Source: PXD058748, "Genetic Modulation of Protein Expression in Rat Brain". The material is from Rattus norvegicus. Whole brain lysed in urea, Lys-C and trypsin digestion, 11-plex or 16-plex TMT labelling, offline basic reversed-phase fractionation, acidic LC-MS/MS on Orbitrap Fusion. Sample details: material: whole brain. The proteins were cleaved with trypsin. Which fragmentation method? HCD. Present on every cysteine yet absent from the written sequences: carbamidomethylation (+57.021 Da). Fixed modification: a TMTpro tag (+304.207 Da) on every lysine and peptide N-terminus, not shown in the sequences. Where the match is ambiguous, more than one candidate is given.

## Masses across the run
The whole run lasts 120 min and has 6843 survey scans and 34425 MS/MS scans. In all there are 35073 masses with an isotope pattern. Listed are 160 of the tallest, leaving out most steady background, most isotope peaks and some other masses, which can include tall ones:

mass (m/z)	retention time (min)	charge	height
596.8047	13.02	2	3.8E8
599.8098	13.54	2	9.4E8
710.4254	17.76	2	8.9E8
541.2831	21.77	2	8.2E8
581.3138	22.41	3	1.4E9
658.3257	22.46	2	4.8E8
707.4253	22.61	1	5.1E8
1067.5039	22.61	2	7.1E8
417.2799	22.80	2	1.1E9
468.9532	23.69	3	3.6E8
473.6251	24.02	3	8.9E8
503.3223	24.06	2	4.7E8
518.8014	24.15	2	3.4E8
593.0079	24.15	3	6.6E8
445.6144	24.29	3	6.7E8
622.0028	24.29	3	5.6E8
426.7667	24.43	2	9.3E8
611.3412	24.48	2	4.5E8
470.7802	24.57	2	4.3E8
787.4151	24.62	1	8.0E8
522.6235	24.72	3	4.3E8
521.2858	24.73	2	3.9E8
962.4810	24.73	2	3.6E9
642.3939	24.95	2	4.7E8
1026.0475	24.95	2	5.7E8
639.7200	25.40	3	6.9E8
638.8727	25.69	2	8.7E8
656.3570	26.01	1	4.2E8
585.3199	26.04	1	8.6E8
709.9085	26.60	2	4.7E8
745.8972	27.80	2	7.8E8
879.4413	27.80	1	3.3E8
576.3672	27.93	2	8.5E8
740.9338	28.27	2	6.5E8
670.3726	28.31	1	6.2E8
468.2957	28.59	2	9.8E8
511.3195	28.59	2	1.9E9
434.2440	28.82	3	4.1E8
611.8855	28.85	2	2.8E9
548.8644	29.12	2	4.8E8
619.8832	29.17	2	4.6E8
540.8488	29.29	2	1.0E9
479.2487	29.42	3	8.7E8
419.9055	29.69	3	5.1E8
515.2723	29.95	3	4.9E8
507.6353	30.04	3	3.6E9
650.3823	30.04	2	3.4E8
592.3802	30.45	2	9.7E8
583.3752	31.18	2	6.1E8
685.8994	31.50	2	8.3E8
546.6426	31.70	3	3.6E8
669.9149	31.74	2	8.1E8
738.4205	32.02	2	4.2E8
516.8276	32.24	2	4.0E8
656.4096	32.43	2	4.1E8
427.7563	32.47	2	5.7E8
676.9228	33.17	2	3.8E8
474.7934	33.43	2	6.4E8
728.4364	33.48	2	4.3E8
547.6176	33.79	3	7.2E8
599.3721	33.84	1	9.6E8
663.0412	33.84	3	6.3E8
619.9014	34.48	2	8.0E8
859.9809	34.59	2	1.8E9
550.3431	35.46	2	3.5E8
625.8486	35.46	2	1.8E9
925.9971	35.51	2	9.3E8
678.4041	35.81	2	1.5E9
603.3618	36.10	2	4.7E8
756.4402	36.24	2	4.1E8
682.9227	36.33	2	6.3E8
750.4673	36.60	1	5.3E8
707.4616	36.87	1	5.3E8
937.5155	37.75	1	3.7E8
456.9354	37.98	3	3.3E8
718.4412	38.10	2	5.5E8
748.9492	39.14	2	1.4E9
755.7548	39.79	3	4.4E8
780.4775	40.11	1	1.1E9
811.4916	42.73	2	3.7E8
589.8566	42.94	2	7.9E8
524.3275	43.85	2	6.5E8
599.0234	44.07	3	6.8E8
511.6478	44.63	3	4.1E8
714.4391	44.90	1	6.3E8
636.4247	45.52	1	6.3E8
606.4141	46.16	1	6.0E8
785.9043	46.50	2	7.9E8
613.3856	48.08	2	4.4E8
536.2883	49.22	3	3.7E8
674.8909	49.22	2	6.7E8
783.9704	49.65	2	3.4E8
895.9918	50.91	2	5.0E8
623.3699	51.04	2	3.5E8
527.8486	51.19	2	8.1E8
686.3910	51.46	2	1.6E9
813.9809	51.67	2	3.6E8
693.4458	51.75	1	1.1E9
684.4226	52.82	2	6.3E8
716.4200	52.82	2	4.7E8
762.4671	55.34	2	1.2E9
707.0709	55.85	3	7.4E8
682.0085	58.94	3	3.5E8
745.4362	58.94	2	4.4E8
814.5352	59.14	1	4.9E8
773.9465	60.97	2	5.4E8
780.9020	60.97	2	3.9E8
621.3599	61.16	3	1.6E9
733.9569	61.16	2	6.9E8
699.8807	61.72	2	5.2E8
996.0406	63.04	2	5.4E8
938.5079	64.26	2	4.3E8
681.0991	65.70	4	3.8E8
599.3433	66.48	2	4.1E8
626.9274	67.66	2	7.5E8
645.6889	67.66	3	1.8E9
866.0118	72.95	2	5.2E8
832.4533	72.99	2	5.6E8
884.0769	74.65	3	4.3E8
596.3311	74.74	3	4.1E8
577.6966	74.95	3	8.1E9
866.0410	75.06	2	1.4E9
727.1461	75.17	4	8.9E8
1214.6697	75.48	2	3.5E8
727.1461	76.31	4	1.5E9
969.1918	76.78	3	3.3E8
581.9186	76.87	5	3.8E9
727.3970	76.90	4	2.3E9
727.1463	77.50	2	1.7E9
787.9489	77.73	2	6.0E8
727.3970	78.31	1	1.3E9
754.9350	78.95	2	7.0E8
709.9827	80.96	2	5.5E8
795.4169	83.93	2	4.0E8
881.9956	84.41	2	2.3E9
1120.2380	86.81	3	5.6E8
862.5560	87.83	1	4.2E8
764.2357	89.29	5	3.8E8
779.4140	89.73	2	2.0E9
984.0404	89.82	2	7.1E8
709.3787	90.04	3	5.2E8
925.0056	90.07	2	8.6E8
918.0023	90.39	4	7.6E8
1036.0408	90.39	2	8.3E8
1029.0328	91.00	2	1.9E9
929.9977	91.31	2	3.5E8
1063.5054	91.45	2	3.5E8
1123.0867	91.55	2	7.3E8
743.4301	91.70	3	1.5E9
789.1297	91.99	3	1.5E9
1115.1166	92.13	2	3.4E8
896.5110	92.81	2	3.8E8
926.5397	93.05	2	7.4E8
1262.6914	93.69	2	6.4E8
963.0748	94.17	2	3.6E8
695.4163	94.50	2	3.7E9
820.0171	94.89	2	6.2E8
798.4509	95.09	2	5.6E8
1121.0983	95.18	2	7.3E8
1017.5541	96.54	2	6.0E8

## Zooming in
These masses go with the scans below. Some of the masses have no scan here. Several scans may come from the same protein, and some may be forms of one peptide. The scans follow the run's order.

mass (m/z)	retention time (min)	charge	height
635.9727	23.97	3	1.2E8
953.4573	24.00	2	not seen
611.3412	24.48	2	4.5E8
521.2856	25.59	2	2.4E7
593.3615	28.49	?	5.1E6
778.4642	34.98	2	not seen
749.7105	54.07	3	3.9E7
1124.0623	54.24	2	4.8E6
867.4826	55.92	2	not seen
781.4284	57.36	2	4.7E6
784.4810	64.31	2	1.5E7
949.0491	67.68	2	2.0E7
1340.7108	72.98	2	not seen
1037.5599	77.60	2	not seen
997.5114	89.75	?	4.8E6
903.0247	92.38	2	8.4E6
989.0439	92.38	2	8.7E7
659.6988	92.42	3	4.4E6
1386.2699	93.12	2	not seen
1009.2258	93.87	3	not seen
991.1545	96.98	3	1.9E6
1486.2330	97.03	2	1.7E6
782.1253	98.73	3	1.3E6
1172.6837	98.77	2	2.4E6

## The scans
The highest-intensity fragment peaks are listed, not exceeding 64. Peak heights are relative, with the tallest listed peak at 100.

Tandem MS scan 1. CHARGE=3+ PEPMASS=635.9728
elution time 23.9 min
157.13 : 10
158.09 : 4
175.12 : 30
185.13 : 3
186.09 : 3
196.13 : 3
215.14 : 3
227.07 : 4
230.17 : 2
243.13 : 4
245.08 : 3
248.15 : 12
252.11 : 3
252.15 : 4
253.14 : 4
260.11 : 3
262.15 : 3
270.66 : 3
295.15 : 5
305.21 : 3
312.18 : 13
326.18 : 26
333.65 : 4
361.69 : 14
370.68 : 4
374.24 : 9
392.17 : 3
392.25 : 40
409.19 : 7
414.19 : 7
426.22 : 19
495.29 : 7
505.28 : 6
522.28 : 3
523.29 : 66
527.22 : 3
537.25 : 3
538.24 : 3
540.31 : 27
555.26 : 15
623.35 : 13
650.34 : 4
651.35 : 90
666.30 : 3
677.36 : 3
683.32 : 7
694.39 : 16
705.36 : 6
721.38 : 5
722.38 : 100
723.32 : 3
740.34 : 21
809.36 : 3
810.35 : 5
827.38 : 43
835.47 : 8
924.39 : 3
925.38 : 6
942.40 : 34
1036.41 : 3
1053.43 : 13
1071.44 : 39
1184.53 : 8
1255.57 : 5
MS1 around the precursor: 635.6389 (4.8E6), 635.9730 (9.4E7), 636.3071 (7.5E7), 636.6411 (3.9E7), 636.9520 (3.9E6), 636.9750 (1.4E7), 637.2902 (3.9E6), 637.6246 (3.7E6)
Candidate: SMQAIEDSGQENHR, 0.99
Source protein: Long-chain-fatty-acid--CoA ligase 6 (Acsl6, P33124)
Interpreted peaks: 157.13 is internal AI-CO; 158.09 is y1-NH3; 175.12 is y1; 185.13 is internal AI; 186.09 is internal GQ; 215.14 is internal IE-CO; 227.07 is internal ED-H2O; 243.13 is internal IE; 245.08 is internal ED; 252.11 is internal NH; 260.11 is internal MQ; 295.15 is y2-NH3; 305.21 is cleaved tag; 312.18 is y2; 333.65 is y5-NH3++; 370.68 is y6++; 392.25 is b1; 409.19 is y3-NH3; 414.19 is y7++; 426.22 is y3; 495.29 is a2; 505.28 is b2-H2O; 523.29 is b2; 527.22 is y9-H2O++; 537.25 is y4-H2O; 538.24 is y4-NH3; 555.26 is y4; 623.35 is a3; 651.35 is b3; 666.30 is y5-NH3; 683.32 is y5; 694.39 is a4; 705.36 is b4-NH3; 722.38 is b4; 723.32 is y6-NH3; 740.34 is y6; 809.36 is y7-H2O; 810.35 is y7-NH3; 827.38 is y7; 835.47 is b5; 924.39 is y8-H2O; 925.38 is y8-NH3; 942.40 is y8; 1053.43 is y9-H2O; 1071.44 is y9; 1184.53 is y10; 1255.57 is y11

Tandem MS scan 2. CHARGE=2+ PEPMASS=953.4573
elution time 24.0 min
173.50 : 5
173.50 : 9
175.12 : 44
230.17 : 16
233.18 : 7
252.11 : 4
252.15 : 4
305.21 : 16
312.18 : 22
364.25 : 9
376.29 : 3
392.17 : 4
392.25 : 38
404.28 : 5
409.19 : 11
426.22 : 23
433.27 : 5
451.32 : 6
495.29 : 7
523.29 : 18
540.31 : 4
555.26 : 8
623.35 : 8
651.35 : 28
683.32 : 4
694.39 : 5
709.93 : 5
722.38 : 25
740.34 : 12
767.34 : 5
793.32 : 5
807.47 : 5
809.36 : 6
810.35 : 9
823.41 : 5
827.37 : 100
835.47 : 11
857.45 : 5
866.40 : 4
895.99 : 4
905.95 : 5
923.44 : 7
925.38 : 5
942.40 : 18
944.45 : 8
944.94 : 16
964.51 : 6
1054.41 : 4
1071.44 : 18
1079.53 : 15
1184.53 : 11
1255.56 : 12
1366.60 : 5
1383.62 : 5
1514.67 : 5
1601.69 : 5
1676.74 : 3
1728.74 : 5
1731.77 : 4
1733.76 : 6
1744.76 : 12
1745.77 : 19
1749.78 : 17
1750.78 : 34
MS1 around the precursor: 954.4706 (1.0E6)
Same neutral mass as scan 1, at another charge and at about the same time. Shared peaks include scan 1's y4, y5, y6, y7, y8, y9, y10 and y11.
Candidate: SMQAIEDSGQENHR, 0.99
Source protein: Long-chain-fatty-acid--CoA ligase 6 (Acsl6, P33124)
Interpreted peaks: 175.12 is y1; 252.11 is internal NH; 305.21 is cleaved tag; 312.18 is y2; 364.25 is a1; 392.25 is b1; 409.19 is y3-NH3; 426.22 is y3; 495.29 is a2; 523.29 is b2; 555.26 is y4; 623.35 is a3; 651.35 is b3; 683.32 is y5; 694.39 is a4; 722.38 is b4; 740.34 is y6; 807.47 is a5; 809.36 is y7-H2O; 810.35 is y7-NH3; 827.37 is y7; 835.47 is b5; 866.40 is b13++; 925.38 is y8-NH3; 942.40 is y8; 944.45 is precursor-H2O++; 944.94 is precursor-NH3++; 964.51 is b6; 1054.41 is y9-NH3; 1071.44 is y9; 1079.53 is b7; 1184.53 is y10; 1255.56 is y11; 1366.60 is y12-NH3; 1383.62 is y12; 1514.67 is y13

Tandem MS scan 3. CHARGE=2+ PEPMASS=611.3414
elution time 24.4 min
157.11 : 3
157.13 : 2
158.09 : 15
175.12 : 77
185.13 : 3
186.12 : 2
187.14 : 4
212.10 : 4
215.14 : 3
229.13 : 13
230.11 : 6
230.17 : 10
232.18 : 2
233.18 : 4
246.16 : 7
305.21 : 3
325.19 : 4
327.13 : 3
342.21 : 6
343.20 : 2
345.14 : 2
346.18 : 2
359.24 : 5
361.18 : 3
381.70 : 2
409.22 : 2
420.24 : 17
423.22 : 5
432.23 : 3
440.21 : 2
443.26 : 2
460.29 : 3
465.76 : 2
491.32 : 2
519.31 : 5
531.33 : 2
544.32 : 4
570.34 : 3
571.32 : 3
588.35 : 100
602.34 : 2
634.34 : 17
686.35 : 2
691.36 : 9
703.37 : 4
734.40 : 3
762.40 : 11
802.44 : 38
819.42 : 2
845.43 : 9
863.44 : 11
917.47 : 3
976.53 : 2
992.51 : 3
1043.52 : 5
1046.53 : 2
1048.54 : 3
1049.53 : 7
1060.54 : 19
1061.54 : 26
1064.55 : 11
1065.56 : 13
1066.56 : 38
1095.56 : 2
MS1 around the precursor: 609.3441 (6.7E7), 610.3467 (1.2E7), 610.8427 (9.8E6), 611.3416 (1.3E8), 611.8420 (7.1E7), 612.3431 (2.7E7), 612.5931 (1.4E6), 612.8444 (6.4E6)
Candidate: DVDGATLAR, 0.99
Source protein: Alpha-internexin (Ina, P23565)
Interpreted peaks: 157.11 is y1-H2O; 157.13 is internal LA-CO; 158.09 is y1-NH3; 175.12 is y1; 185.13 is internal LA; 187.14 is internal TL-CO; 212.10 is internal GAT-H2O; 215.14 is internal TL; 229.13 is y2-NH3; 230.11 is internal GAT; 246.16 is y2; 305.21 is cleaved tag; 342.21 is y3-NH3; 343.20 is internal GATL; 345.14 is internal DGAT; 359.24 is y3; 420.24 is b1; 443.26 is y4-NH3; 460.29 is y4; 491.32 is a2; 519.31 is b2; 531.33 is y5; 570.34 is y6-H2O; 571.32 is y6-NH3; 588.35 is y6; 602.34 is precursor-H2O++; 634.34 is b3; 686.35 is y7-NH3; 691.36 is b4; 703.37 is y7; 734.40 is a5; 762.40 is b5; 802.44 is y8; 845.43 is b6-H2O; 863.44 is b6; 976.53 is b7

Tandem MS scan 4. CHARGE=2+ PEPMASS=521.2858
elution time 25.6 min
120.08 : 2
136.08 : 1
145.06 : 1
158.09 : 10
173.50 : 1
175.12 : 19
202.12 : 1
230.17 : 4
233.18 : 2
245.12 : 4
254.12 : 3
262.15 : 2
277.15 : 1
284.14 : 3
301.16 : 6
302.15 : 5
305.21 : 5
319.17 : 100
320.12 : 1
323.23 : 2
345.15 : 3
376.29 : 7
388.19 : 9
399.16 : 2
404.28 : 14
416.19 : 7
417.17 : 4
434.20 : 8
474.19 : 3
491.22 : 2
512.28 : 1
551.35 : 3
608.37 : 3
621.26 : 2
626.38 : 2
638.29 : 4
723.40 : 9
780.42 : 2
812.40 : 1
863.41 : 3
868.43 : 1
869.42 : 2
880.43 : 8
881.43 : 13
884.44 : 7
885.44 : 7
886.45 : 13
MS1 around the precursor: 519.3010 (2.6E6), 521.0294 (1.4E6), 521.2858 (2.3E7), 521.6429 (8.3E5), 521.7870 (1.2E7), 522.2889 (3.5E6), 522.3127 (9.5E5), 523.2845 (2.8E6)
Candidate: VFGDGSR, 0.99
Source protein: Alpha-internexin (Ina, P23565)
Interpreted peaks: 120.08 is imm. F; 145.06 is internal GS; 158.09 is y1-NH3; 175.12 is y1; 245.12 is y2-NH3; 262.15 is y2; 301.16 is y3-H2O; 302.15 is y3-NH3; 305.21 is cleaved tag; 319.17 is y3; 320.12 is internal FGD; 376.29 is a1; 404.28 is b1; 416.19 is y4-H2O; 417.17 is y4-NH3; 434.20 is y4; 474.19 is y5-NH3; 491.22 is y5; 512.28 is precursor-H2O++; 551.35 is b2; 608.37 is b3; 621.26 is y6-NH3; 638.29 is y6; 723.40 is b4; 780.42 is b5

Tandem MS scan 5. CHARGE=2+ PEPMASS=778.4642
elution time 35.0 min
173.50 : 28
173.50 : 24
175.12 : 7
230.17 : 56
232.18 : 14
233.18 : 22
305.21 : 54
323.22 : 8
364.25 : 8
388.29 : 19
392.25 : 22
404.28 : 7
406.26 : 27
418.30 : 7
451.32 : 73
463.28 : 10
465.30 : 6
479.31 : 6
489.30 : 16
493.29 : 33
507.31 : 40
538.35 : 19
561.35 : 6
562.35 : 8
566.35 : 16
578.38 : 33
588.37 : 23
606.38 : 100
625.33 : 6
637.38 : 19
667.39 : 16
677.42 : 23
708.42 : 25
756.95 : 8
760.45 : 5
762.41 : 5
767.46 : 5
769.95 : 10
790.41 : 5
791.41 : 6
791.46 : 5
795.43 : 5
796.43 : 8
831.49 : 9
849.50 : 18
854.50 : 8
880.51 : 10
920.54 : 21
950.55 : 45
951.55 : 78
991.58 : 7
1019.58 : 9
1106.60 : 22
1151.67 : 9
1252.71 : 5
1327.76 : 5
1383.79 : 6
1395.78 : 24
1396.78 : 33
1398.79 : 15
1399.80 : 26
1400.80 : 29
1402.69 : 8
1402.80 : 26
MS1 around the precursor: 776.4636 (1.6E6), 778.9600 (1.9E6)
Candidate: TTVPSVESK, 0.99
Source protein: THO complex subunit 2 (Thoc2, A0A0G2K8V3)
Interpreted peaks: 305.21 is cleaved tag; 406.26 is b1; 451.32 is y1; 479.31 is a2; 489.30 is b2-H2O; 507.31 is b2; 538.35 is y2; 578.38 is a3; 588.37 is b3-H2O; 606.38 is b3; 667.39 is y3; 769.95 is precursor-NH3++; 950.55 is y6

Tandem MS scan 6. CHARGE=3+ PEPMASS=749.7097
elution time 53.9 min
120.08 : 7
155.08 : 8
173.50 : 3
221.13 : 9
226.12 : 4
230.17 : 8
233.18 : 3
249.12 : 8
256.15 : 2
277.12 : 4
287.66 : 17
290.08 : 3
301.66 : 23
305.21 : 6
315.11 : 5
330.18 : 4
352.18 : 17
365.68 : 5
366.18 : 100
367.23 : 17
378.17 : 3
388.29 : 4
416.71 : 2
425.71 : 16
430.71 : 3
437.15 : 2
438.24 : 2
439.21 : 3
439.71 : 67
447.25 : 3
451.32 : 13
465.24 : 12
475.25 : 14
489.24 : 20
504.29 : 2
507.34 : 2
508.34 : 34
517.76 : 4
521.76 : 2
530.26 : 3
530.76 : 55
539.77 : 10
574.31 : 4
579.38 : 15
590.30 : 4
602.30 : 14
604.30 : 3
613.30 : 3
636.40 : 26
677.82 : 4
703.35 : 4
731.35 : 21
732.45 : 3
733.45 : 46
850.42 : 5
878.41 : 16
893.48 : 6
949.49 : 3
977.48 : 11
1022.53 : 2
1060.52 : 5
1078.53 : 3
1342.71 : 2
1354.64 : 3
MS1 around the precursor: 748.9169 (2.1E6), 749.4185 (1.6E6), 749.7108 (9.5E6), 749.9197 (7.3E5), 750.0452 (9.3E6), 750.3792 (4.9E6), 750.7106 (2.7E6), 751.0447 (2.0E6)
Candidate: CHEFVTFECPGAGK, 0.99
Source protein: Protein kinase C gamma type (Prkcg, P63319)
Interpreted peaks: 120.08 is imm. F; 155.08 is internal PG; 221.13 is internal TF-CO; 226.12 is internal PGA; 249.12 is internal TF; 277.12 is internal EF; 290.08 is internal EC; 301.66 is b2++; 305.21 is cleaved tag; 315.11 is internal CPG; 366.18 is b3++; 367.23 is y5++; 378.17 is internal TFE; 430.71 is b4-H2O++; 437.15 is internal FEC; 439.71 is b4++; 447.25 is y6++; 451.32 is y1; 465.24 is b1; 489.24 is b5++; 508.34 is y2; 530.76 is b6-H2O++; 539.77 is b6++; 574.31 is a2; 579.38 is y3; 602.30 is b2; 604.30 is b7-H2O++; 613.30 is b7++; 636.40 is y4; 677.82 is b8++; 703.35 is a3; 731.35 is b3; 733.45 is y5; 850.42 is a4; 878.41 is b4; 893.48 is y6; 949.49 is a5; 977.48 is b5; 1022.53 is y7; 1060.52 is b6-H2O; 1078.53 is b6; 1354.64 is b8

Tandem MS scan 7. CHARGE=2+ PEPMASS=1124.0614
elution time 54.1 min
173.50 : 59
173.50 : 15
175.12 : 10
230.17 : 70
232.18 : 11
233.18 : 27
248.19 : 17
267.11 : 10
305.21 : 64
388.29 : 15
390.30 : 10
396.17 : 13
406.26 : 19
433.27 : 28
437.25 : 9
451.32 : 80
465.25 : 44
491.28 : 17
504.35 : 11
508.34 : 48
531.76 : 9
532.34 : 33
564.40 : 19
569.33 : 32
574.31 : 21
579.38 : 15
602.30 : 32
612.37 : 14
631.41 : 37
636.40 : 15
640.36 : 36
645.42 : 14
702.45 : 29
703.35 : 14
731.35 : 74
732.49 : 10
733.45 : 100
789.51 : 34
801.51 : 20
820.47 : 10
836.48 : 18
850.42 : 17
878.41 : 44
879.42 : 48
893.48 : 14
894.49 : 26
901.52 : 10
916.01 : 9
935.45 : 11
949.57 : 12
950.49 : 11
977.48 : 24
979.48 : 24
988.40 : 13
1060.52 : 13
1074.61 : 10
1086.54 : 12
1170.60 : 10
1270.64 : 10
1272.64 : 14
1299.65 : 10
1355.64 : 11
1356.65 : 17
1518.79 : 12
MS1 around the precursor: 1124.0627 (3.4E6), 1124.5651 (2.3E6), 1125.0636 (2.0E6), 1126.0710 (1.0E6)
The same neutral mass as scan 6, in a different charge state and at about the same time. Recurring here: that scan's b4, b5, y1, y2, y3, y4, y5 and y6.
Candidate: CHEFVTFECPGAGK, 0.99
Source protein: Protein kinase C gamma type (Prkcg, P63319)
Interpreted peaks: 305.21 is cleaved tag; 437.25 is a1; 451.32 is y1; 465.25 is b1; 508.34 is y2; 574.31 is a2; 579.38 is y3; 602.30 is b2; 636.40 is y4; 703.35 is a3; 731.35 is b3; 733.45 is y5; 850.42 is a4; 878.41 is b4; 879.42 is b4 M+1; 893.48 is y6; 977.48 is b5; 1060.52 is b6-H2O; 1270.64 is y9

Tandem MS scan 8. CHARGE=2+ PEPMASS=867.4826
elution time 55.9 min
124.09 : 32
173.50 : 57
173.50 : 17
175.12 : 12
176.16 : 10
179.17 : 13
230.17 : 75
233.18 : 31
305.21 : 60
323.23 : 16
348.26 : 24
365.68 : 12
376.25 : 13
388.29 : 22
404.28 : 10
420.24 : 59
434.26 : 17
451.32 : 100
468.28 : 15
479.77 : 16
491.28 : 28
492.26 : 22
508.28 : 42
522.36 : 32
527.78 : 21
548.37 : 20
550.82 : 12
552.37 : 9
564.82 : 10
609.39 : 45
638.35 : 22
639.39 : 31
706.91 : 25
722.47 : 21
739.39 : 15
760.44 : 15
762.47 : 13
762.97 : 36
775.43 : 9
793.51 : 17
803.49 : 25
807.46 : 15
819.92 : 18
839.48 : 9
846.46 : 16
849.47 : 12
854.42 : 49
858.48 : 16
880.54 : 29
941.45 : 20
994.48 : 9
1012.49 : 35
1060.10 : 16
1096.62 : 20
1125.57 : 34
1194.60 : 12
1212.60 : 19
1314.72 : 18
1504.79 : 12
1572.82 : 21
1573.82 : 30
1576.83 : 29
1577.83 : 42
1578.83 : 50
Candidate: DAFTDSALSAK, 0.99
Source protein: Ataxin 2 (Atxn2, A0A8I5ZRB2)
Interpreted peaks: 305.21 is cleaved tag; 420.24 is b1; 451.32 is y1; 491.28 is b2; 522.36 is y2; 609.39 is y3; 638.35 is b3; 722.47 is y4; 739.39 is b4; 793.51 is y5; 854.42 is b5; 858.48 is precursor-H2O++; 880.54 is y6; 941.45 is b6; 994.48 is b7-H2O; 1012.49 is b7; 1096.62 is y8; 1125.57 is b8; 1194.60 is b9-H2O; 1212.60 is b9; 1314.72 is y10

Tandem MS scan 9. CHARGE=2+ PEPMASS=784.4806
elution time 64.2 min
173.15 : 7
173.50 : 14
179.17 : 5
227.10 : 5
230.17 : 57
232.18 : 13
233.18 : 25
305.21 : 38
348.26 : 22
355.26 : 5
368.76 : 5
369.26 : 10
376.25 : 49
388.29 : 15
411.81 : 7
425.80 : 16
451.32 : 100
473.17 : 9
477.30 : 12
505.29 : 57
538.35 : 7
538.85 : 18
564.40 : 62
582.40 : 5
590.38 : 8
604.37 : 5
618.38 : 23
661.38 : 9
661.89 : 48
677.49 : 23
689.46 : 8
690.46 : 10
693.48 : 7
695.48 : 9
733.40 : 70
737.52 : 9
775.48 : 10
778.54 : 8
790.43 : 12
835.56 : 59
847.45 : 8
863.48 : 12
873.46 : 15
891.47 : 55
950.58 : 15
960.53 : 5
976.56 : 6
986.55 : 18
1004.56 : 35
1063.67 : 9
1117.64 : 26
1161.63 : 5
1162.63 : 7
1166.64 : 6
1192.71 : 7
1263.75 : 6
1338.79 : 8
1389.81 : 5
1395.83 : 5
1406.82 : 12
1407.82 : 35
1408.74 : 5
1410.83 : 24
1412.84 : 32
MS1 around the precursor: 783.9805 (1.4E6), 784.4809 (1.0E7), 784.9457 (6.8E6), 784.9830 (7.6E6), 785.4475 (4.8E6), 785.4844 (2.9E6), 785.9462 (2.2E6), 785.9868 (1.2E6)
Candidate: AELDGTILK, 0.99
Source protein: Paraspeckle component 1 (Pspc1, Q4KLH4)
Interpreted peaks: 305.21 is cleaved tag; 348.26 is a1; 376.25 is b1; 451.32 is y1; 477.30 is a2; 505.29 is b2; 564.40 is y2; 590.38 is a3; 618.38 is b3; 677.49 is y3; 733.40 is b4; 775.48 is precursor-H2O++; 778.54 is y4; 790.43 is b5; 835.56 is y5; 863.48 is a6; 873.46 is b6-H2O; 891.47 is b6; 950.58 is y6; 976.56 is a7; 986.55 is b7-H2O; 1004.56 is b7; 1063.67 is y7; 1117.64 is b8; 1192.71 is y8

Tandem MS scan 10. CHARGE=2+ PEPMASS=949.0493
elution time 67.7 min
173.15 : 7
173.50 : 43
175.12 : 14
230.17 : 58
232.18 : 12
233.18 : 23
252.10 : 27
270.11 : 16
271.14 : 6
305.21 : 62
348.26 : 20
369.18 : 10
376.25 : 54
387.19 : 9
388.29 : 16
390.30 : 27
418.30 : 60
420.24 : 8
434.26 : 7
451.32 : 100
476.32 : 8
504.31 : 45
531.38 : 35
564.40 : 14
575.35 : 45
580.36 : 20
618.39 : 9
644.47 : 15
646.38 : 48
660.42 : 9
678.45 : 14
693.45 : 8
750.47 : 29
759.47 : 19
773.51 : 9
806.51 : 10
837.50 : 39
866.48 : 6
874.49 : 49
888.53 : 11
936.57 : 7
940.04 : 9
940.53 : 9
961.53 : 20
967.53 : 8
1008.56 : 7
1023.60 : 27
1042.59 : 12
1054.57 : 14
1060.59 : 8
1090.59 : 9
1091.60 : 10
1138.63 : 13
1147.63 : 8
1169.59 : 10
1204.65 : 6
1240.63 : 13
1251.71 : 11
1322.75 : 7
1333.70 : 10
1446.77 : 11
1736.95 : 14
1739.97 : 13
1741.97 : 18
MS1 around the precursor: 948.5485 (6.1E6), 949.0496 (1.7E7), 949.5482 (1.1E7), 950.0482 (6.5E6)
Candidate: AQAALDSVSGLEK, 0.99
Source protein: Huntingtin-interacting protein 1-related protein (Hip1r, Q99PW9)
Interpreted peaks: 271.14 is internal QAA; 305.21 is cleaved tag; 348.26 is a1; 376.25 is b1; 387.19 is internal ALDS; 451.32 is y1; 476.32 is a2; 504.31 is b2; 575.35 is b3; 580.36 is y2; 618.39 is a4; 646.38 is b4; 693.45 is y3; 750.47 is y4; 759.47 is b5; 837.50 is y5; 874.49 is b6; 936.57 is y6; 940.04 is precursor-H2O++; 940.53 is precursor-NH3++; 961.53 is b7; 1023.60 is y7; 1042.59 is b8-H2O; 1060.59 is b8; 1138.63 is y8; 1147.63 is b9; 1204.65 is b10; 1251.71 is y9; 1322.75 is y10; 1446.77 is b12
Looks chimeric with: ILIEDSDQNLK, 2+, precursor 948.55. Ions: 531.38 is b2; 564.40 is y2; 644.47 is b3; 678.45 is y3; 773.51 is b4; 806.51 is y4; 888.53 is b5; 1008.56 is y6; 1090.59 is b7

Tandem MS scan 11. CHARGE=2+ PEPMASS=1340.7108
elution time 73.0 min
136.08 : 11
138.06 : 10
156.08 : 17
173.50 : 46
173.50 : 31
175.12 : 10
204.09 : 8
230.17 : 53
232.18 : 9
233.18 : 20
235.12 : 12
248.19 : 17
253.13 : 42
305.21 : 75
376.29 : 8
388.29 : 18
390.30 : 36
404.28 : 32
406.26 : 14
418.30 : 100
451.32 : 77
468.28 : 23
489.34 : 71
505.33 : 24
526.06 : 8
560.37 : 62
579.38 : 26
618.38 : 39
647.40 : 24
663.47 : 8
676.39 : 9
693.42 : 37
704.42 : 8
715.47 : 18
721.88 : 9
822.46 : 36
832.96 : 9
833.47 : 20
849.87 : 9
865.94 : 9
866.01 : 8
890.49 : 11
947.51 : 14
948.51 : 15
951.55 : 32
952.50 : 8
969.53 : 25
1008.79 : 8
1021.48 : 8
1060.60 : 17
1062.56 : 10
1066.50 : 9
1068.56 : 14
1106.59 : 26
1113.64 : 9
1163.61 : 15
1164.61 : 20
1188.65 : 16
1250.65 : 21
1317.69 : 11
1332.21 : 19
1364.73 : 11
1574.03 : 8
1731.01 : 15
Candidate: LAASGEGGLQELSGHFENQK, 0.99
Source protein: Drebrin (Dbn1, Q07266)
Interpreted peaks: 305.21 is cleaved tag; 390.30 is a1; 418.30 is b1; 451.32 is y1; 489.34 is b2; 560.37 is b3; 579.38 is y2; 647.40 is b4; 676.39 is y3-NH3; 693.42 is y3; 704.42 is b5; 822.46 is y4; 833.47 is b6; 890.49 is b7; 947.51 is b8; 948.51 is b8 M+1; 952.50 is y5-NH3; 969.53 is y5; 1060.60 is b9; 1106.59 is y6; 1163.61 is y7; 1164.61 is y7 M+1; 1188.65 is b10; 1250.65 is y8; 1317.69 is b11; 1332.21 is precursor-NH3++

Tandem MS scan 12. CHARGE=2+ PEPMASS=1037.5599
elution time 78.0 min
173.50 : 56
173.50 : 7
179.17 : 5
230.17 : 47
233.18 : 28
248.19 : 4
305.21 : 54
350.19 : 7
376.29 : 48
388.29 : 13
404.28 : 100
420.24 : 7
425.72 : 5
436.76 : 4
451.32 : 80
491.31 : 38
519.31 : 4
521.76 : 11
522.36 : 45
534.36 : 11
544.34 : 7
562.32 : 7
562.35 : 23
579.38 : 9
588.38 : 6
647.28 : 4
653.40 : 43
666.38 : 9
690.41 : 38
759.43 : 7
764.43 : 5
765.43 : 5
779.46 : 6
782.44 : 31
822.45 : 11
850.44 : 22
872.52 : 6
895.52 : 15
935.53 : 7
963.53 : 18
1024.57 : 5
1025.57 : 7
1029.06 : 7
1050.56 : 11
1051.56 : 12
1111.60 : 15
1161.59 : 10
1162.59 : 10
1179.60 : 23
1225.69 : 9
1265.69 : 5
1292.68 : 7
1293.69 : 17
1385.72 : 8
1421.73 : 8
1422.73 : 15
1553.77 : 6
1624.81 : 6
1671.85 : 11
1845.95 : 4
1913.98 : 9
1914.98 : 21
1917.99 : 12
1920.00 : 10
Candidate: VSAQCLSEIEMAK, 0.99
Source protein: Flotillin-1 (Flot1, Q9Z1E1)
Interpreted peaks: 305.21 is cleaved tag; 376.29 is a1; 404.28 is b1; 451.32 is y1; 491.31 is b2; 522.36 is y2; 534.36 is a3; 544.34 is b3-H2O; 562.35 is b3; 653.40 is y3; 690.41 is b4; 764.43 is y4-H2O; 782.44 is y4; 822.45 is a5; 850.44 is b5; 895.52 is y5; 935.53 is a6; 963.53 is b6; 1024.57 is y6; 1029.06 is precursor-NH3++; 1050.56 is b7; 1051.56 is b7 M+1; 1111.60 is y7; 1161.59 is b8-H2O; 1162.59 is b8-H2O M+1; 1179.60 is b8; 1292.68 is b9; 1421.73 is b10

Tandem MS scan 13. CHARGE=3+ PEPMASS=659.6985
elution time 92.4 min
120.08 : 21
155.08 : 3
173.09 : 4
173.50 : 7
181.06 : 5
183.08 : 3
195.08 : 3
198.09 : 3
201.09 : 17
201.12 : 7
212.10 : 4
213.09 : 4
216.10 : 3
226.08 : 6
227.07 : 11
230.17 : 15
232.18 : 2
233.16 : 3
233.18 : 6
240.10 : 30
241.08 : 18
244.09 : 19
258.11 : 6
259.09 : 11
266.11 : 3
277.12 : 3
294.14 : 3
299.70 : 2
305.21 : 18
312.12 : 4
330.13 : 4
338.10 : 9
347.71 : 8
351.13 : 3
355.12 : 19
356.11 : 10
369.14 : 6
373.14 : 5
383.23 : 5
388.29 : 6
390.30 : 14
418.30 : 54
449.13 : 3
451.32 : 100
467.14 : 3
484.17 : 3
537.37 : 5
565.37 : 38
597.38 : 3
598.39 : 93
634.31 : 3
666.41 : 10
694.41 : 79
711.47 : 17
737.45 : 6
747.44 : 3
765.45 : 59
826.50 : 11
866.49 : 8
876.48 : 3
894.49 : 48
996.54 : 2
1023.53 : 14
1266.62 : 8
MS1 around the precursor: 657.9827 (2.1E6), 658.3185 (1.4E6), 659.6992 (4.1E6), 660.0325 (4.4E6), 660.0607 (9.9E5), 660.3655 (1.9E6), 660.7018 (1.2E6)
Candidate: LFEAEEQDLFK, 0.99
Source protein: EH domain-containing protein 3 (Ehd3, Q8R491) (or a close relative)
Interpreted peaks: 120.08 is imm. F; 173.09 is internal EA-CO; 183.08 is internal EA-H2O; 201.09 is internal EA; 216.10 is internal QD-CO; 240.10 is internal EQ-H2O; 241.08 is internal EE-H2O; 244.09 is internal QD; 258.11 is internal EQ; 259.09 is internal EE; 277.12 is internal FE; 299.70 is y2++; 305.21 is cleaved tag; 312.12 is internal EAE-H2O; 330.13 is internal EAE; 355.12 is internal EQD-H2O; 373.14 is internal EQD; 390.30 is a1; 418.30 is b1; 451.32 is y1; 537.37 is a2; 565.37 is b2; 598.39 is y2; 666.41 is a3; 694.41 is b3; 711.47 is y3; 737.45 is a4; 747.44 is b4-H2O; 765.45 is b4; 826.50 is y4; 866.49 is a5; 876.48 is b5-H2O; 894.49 is b5; 1023.53 is b6; 1266.62 is b8

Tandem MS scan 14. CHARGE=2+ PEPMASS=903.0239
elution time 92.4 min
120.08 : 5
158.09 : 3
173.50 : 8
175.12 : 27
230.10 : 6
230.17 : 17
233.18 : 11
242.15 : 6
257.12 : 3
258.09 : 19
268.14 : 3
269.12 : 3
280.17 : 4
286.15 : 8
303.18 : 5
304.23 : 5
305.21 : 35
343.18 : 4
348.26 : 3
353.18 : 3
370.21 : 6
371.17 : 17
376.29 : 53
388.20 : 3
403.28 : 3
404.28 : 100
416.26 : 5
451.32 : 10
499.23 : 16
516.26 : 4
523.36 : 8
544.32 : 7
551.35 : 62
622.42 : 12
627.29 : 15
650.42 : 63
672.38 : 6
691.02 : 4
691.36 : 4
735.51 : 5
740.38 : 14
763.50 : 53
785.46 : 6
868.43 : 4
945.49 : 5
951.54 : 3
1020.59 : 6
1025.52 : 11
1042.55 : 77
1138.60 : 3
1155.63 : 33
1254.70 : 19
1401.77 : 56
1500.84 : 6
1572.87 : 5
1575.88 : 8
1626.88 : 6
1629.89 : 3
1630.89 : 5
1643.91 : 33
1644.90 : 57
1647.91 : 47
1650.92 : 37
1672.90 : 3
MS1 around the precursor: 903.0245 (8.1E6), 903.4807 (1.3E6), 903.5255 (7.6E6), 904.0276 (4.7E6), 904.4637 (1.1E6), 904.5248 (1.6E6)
Candidate: VFVLPCIQQIQR, 0.99
Source protein: Flotillin-1 (Flot1, Q9Z1E1)
Interpreted peaks: 120.08 is imm. F; 158.09 is y1-NH3; 175.12 is y1; 230.10 is internal PC-CO; 242.15 is internal IQ; 257.12 is internal QQ; 258.09 is internal PC; 286.15 is y2-NH3; 303.18 is y2; 305.21 is cleaved tag; 370.21 is internal IQQ; 371.17 is internal LPC; 376.29 is a1; 404.28 is b1; 416.26 is y3; 499.23 is internal PCIQ; 523.36 is a2; 544.32 is y4; 551.35 is b2; 622.42 is a3; 627.29 is internal PCIQQ; 650.42 is b3; 672.38 is y5; 735.51 is a4; 740.38 is internal PCIQQI; 763.50 is b4; 785.46 is y6; 945.49 is y7; 1020.59 is b6; 1025.52 is y8-NH3; 1042.55 is y8; 1138.60 is y9-NH3; 1155.63 is y9; 1254.70 is y10; 1401.77 is y11

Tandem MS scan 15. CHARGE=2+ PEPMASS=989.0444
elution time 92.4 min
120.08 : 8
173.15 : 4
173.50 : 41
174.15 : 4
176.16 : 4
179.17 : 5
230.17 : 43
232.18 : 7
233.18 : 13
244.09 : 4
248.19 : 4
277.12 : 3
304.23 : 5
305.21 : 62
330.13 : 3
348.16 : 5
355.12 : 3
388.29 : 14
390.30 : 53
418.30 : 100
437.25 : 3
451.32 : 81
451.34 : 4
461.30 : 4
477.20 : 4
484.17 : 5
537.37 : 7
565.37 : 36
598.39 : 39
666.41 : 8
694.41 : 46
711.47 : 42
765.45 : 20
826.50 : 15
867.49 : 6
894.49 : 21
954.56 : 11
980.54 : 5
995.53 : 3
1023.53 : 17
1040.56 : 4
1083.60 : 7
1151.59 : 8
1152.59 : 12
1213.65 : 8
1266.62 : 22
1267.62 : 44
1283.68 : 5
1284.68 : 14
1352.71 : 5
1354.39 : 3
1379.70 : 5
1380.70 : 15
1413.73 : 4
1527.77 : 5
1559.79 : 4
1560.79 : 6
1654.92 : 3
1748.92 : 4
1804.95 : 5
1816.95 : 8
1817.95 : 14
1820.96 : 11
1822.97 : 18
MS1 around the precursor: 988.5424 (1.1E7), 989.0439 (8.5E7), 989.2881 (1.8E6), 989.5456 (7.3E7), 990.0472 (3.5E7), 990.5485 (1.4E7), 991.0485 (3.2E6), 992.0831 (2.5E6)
The same neutral mass as scan 13, at another charge and at about the same time. Recurring here: scan 13's b4, b5, b6, b8, y1, y2, y3 and y4.
Candidate: LFEAEEQDLFK, 0.99
Source protein: EH domain-containing protein 3 (Ehd3, Q8R491) (or a close relative)
Interpreted peaks: 120.08 is imm. F; 244.09 is internal QD; 277.12 is internal FE; 305.21 is cleaved tag; 330.13 is internal EAE; 348.16 is internal FEA; 390.30 is a1; 418.30 is b1; 451.32 is y1; 477.20 is internal FEAE; 537.37 is a2; 565.37 is b2; 598.39 is y2; 666.41 is a3; 694.41 is b3; 711.47 is y3; 765.45 is b4; 826.50 is y4; 894.49 is b5; 954.56 is y5; 980.54 is precursor-NH3++; 995.53 is a6; 1023.53 is b6; 1083.60 is y6; 1151.59 is b7; 1266.62 is b8; 1283.68 is y8; 1379.70 is b9; 1559.79 is y10; 1560.79 is y10 M+1

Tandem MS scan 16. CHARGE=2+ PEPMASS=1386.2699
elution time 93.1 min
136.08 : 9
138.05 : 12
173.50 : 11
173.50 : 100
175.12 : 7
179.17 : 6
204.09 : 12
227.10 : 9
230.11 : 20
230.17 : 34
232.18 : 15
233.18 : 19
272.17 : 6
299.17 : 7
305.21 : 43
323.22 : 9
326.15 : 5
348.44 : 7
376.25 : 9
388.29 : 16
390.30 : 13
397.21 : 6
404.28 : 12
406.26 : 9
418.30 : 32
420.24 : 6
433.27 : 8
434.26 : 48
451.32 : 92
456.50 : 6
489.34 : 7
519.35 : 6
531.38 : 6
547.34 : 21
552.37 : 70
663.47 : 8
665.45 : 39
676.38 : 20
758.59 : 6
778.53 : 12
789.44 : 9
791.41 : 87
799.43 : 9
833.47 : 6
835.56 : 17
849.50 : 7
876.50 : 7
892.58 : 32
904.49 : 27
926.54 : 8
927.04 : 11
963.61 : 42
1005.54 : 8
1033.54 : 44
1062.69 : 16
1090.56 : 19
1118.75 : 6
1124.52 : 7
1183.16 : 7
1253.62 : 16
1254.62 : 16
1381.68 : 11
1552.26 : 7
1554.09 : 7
Candidate: ELEDLEGYQNTIVAGGLITK, 0.99
Source protein: Pre-mRNA processing factor 40 homolog A (Prpf40a, A0ABK0LZG3)
Interpreted peaks: 136.08 is imm. Y; 299.17 is internal AGGL; 305.21 is cleaved tag; 406.26 is a1; 434.26 is b1; 451.32 is y1; 519.35 is a2; 547.34 is b2; 552.37 is y2; 665.45 is y3; 676.38 is b3; 778.53 is y4; 791.41 is b4; 835.56 is y5; 876.50 is a5; 892.58 is y6; 904.49 is b5; 963.61 is y7; 1005.54 is a6; 1033.54 is b6; 1062.69 is y8; 1090.56 is b7; 1253.62 is b8; 1254.62 is b8 M+1; 1381.68 is b9

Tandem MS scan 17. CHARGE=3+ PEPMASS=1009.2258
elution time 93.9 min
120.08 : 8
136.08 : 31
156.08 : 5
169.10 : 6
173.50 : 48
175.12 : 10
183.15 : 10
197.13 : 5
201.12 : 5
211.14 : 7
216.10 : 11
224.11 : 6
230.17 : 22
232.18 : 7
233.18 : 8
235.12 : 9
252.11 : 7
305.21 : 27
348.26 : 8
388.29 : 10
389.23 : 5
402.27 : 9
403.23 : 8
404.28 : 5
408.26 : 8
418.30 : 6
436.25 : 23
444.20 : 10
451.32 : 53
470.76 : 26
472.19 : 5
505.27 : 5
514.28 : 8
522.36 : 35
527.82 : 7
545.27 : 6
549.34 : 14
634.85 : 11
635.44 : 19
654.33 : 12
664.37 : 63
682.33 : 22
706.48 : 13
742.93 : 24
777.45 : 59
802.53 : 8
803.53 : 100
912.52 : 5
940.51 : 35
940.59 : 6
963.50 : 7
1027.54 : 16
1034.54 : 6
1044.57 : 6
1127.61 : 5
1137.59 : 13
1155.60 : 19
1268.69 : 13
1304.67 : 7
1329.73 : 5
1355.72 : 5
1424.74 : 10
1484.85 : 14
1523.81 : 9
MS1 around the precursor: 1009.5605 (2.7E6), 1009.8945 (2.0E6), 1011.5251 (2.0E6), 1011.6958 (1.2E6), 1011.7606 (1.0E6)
Candidate: MLDLYSQISSVPIGYNHPALAK, 0.99
Source protein: 4-aminobutyrate aminotransferase, mitochondrial (Abat, P50554)
Interpreted peaks: 136.08 is imm. Y; 169.10 is internal PA; 183.15 is internal PI-CO; 197.13 is internal VP; 201.12 is internal IS; 211.14 is internal PI; 216.10 is internal SQ; 224.11 is internal NH-CO; 235.12 is internal HP; 252.11 is internal NH; 305.21 is cleaved tag; 402.27 is y5++; 408.26 is a1; 436.25 is b1; 451.32 is y1; 472.19 is internal GYNH; 522.36 is y2; 527.82 is y7++; 545.27 is internal PIGYN; 549.34 is b2; 635.44 is y3; 664.37 is b3; 682.33 is internal PIGYNH; 706.48 is y4; 742.93 is y11++; 777.45 is b4; 803.53 is y5; 912.52 is a5; 940.51 is b5; 940.59 is y6; 1027.54 is b6; 1127.61 is a7; 1137.59 is b7-H2O; 1155.60 is b7; 1268.69 is b8; 1355.72 is b9; 1424.74 is b10-H2O; 1484.85 is y11; 1523.81 is b11-H2O

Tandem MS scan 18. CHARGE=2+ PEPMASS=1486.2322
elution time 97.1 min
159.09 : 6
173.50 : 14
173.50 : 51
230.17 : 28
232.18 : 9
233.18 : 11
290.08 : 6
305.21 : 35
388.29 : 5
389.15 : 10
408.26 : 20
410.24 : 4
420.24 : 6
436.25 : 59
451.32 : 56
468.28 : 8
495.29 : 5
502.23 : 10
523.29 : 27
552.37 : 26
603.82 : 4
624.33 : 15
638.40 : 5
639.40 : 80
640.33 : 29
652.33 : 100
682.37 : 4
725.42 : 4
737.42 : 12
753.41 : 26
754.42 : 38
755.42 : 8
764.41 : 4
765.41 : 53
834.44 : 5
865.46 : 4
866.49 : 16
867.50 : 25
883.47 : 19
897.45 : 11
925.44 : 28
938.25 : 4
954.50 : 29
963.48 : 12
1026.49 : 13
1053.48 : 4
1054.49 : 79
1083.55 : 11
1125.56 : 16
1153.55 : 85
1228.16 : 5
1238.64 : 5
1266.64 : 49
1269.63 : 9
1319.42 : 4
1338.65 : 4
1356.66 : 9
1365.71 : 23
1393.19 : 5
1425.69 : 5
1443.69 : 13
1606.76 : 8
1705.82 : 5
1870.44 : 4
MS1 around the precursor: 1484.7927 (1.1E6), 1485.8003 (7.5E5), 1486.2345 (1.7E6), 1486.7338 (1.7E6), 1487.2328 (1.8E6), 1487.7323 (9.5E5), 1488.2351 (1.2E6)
Candidate: MSEICEVLVYSSWEAEDSTK, 0.99
Source protein: NADH dehydrogenase [ubiquinone] 1 alpha subcomplex subunit 10, mitochondrial (Ndufa10, Q561S0)
Interpreted peaks: 159.09 is imm. W; 290.08 is internal CE; 305.21 is cleaved tag; 389.15 is internal CEV; 408.26 is a1; 436.25 is b1; 451.32 is y1; 495.29 is a2; 502.23 is internal ICEV; 523.29 is b2; 552.37 is y2; 624.33 is a3; 639.40 is y3; 652.33 is b3; 737.42 is a4; 754.42 is y4; 765.41 is b4; 865.46 is y5-H2O; 883.47 is y5; 897.45 is a5; 925.44 is b5; 954.50 is y6; 1026.49 is a6; 1054.49 is b6; 1083.55 is y7; 1125.56 is a7; 1153.55 is b7; 1238.64 is a8; 1266.64 is b8; 1269.63 is y8; 1338.65 is y9-H2O; 1356.66 is y9; 1365.71 is b9; 1425.69 is y10-H2O; 1443.69 is y10; 1606.76 is y11; 1705.82 is y12

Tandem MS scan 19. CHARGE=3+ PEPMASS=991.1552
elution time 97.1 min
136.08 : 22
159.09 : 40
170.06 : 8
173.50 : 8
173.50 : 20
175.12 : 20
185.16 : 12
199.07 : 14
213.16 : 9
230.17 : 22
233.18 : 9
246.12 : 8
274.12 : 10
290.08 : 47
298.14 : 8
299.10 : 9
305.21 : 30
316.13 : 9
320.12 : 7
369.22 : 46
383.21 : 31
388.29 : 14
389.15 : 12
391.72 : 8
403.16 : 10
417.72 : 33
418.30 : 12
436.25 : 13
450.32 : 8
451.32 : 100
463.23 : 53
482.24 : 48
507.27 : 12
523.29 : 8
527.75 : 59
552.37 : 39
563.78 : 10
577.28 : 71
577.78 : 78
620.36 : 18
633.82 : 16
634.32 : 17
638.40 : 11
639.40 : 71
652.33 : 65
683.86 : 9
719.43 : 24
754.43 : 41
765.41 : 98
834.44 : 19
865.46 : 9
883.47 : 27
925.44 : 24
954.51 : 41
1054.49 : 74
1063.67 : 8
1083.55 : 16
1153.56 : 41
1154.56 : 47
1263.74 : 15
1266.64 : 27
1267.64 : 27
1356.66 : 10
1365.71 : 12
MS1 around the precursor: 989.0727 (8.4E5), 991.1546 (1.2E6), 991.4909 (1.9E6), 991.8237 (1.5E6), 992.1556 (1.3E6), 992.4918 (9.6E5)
Same neutral mass as scan 18, in a different charge state and at about the same time. Shared peaks include that scan's y1, y2, y3, y4, y5, y6, y7 and y9.
Candidate: MSEICEVLVYSSWEAEDSTK, 0.99
Source protein: NADH dehydrogenase [ubiquinone] 1 alpha subcomplex subunit 10, mitochondrial (Ndufa10, Q561S0)
Interpreted peaks: 136.08 is imm. Y; 159.09 is imm. W; 185.16 is internal VL-CO; 213.16 is internal VL; 246.12 is internal SW-CO; 274.12 is internal SW; 290.08 is internal CE; 305.21 is cleaved tag; 316.13 is internal WE; 389.15 is internal CEV; 403.16 is internal EIC; 436.25 is b1; 451.32 is y1; 523.29 is b2; 552.37 is y2; 634.32 is b3-H2O; 639.40 is y3; 652.33 is b3; 754.43 is y4; 765.41 is b4; 865.46 is y5-H2O; 883.47 is y5; 925.44 is b5; 954.51 is y6; 1054.49 is b6; 1083.55 is y7; 1153.56 is b7; 1154.56 is b7 M+1; 1266.64 is b8; 1267.64 is b8 M+1; 1356.66 is y9; 1365.71 is b9

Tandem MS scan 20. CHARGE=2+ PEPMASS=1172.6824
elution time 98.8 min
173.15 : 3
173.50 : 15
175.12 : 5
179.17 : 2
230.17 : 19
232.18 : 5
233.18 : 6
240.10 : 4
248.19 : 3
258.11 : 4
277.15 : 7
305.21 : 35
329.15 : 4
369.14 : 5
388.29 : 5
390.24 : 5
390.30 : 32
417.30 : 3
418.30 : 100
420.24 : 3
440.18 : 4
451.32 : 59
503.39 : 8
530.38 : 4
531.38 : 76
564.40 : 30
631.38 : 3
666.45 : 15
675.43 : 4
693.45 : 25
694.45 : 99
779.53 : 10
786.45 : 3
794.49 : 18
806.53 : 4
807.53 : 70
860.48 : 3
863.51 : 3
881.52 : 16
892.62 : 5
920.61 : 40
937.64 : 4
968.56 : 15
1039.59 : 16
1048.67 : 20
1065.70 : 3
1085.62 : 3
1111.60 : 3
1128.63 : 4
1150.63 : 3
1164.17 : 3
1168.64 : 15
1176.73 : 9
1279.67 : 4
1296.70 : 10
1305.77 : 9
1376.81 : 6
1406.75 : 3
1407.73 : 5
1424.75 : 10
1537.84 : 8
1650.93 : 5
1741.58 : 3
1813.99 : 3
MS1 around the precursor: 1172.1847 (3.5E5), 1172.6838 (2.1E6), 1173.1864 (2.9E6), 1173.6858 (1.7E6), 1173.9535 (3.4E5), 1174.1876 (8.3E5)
Candidate: LLYLLQQEASSTELK, 0.99
Source protein: Armadillo repeat-containing protein 8 (Armc8, F1M943)
Interpreted peaks: 240.10 is internal QE-H2O; 258.11 is internal QE; 277.15 is internal LY; 305.21 is cleaved tag; 329.15 is internal QEA; 390.24 is internal LYL; 390.30 is a1; 418.30 is b1; 451.32 is y1; 503.39 is a2; 531.38 is b2; 564.40 is y2; 666.45 is a3; 675.43 is y3-H2O; 693.45 is y3; 694.45 is b3; 779.53 is a4; 794.49 is y4; 807.53 is b4; 863.51 is y5-H2O; 881.52 is y5; 892.62 is a5; 920.61 is b5; 968.56 is y6; 1039.59 is y7; 1048.67 is b6; 1150.63 is y8-H2O; 1164.17 is precursor-NH3++; 1168.64 is y8; 1176.73 is b7; 1279.67 is y9-NH3; 1296.70 is y9; 1305.77 is b8; 1376.81 is b9; 1406.75 is y10-H2O; 1407.73 is y10-NH3; 1424.75 is y10; 1537.84 is y11; 1650.93 is y12; 1813.99 is y13

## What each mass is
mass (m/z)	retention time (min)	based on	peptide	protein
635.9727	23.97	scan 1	SMQAIEDSGQENHR	Acsl6
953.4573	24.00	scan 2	SMQAIEDSGQENHR	Acsl6
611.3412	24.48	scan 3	DVDGATLAR	Ina
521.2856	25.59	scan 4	VFGDGSR	Ina
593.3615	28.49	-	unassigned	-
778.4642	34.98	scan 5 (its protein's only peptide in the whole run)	TTVPSVESK	Thoc2 (rests on one peptide)
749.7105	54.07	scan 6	CHEFVTFECPGAGK	Prkcg
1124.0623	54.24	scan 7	CHEFVTFECPGAGK	Prkcg
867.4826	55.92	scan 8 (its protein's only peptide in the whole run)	DAFTDSALSAK	Atxn2 (rests on one peptide)
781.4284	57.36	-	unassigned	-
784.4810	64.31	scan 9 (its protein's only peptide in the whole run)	AELDGTILK	Pspc1 (rests on one peptide)
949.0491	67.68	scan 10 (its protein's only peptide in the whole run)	AQAALDSVSGLEK	Hip1r (rests on one peptide)
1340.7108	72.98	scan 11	LAASGEGGLQELSGHFENQK	Dbn1
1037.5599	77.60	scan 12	VSAQCLSEIEMAK	Flot1
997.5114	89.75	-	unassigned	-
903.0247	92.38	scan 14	VFVLPCIQQIQR	Flot1
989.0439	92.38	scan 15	LFEAEEQDLFK	Ehd3 (or a close relative)
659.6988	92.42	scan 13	LFEAEEQDLFK	Ehd3 (or a close relative)
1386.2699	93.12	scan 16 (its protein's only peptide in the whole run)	ELEDLEGYQNTIVAGGLITK	Prpf40a (rests on one peptide)
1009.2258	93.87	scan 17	MLDLYSQISSVPIGYNHPALAK	Abat
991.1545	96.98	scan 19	MSEICEVLVYSSWEAEDSTK	Ndufa10
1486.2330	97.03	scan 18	MSEICEVLVYSSWEAEDSTK	Ndufa10
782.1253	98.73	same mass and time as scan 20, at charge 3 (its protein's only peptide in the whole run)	LLYLLQQEASSTELK	Armc8 (rests on one peptide)
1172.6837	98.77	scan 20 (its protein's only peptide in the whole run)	LLYLLQQEASSTELK	Armc8 (rests on one peptide)

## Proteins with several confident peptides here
- Scans 3 and 4: 2 peptides of Alpha-internexin (Ina, P23565). These scans cover residues 18-24 and 202-210 of its 505 residues.
- Scans 12 and 14: 2 peptides of Flotillin-1 (Flot1, Q9Z1E1). These scans cover residues 29-40 and 199-211 of its 428 residues.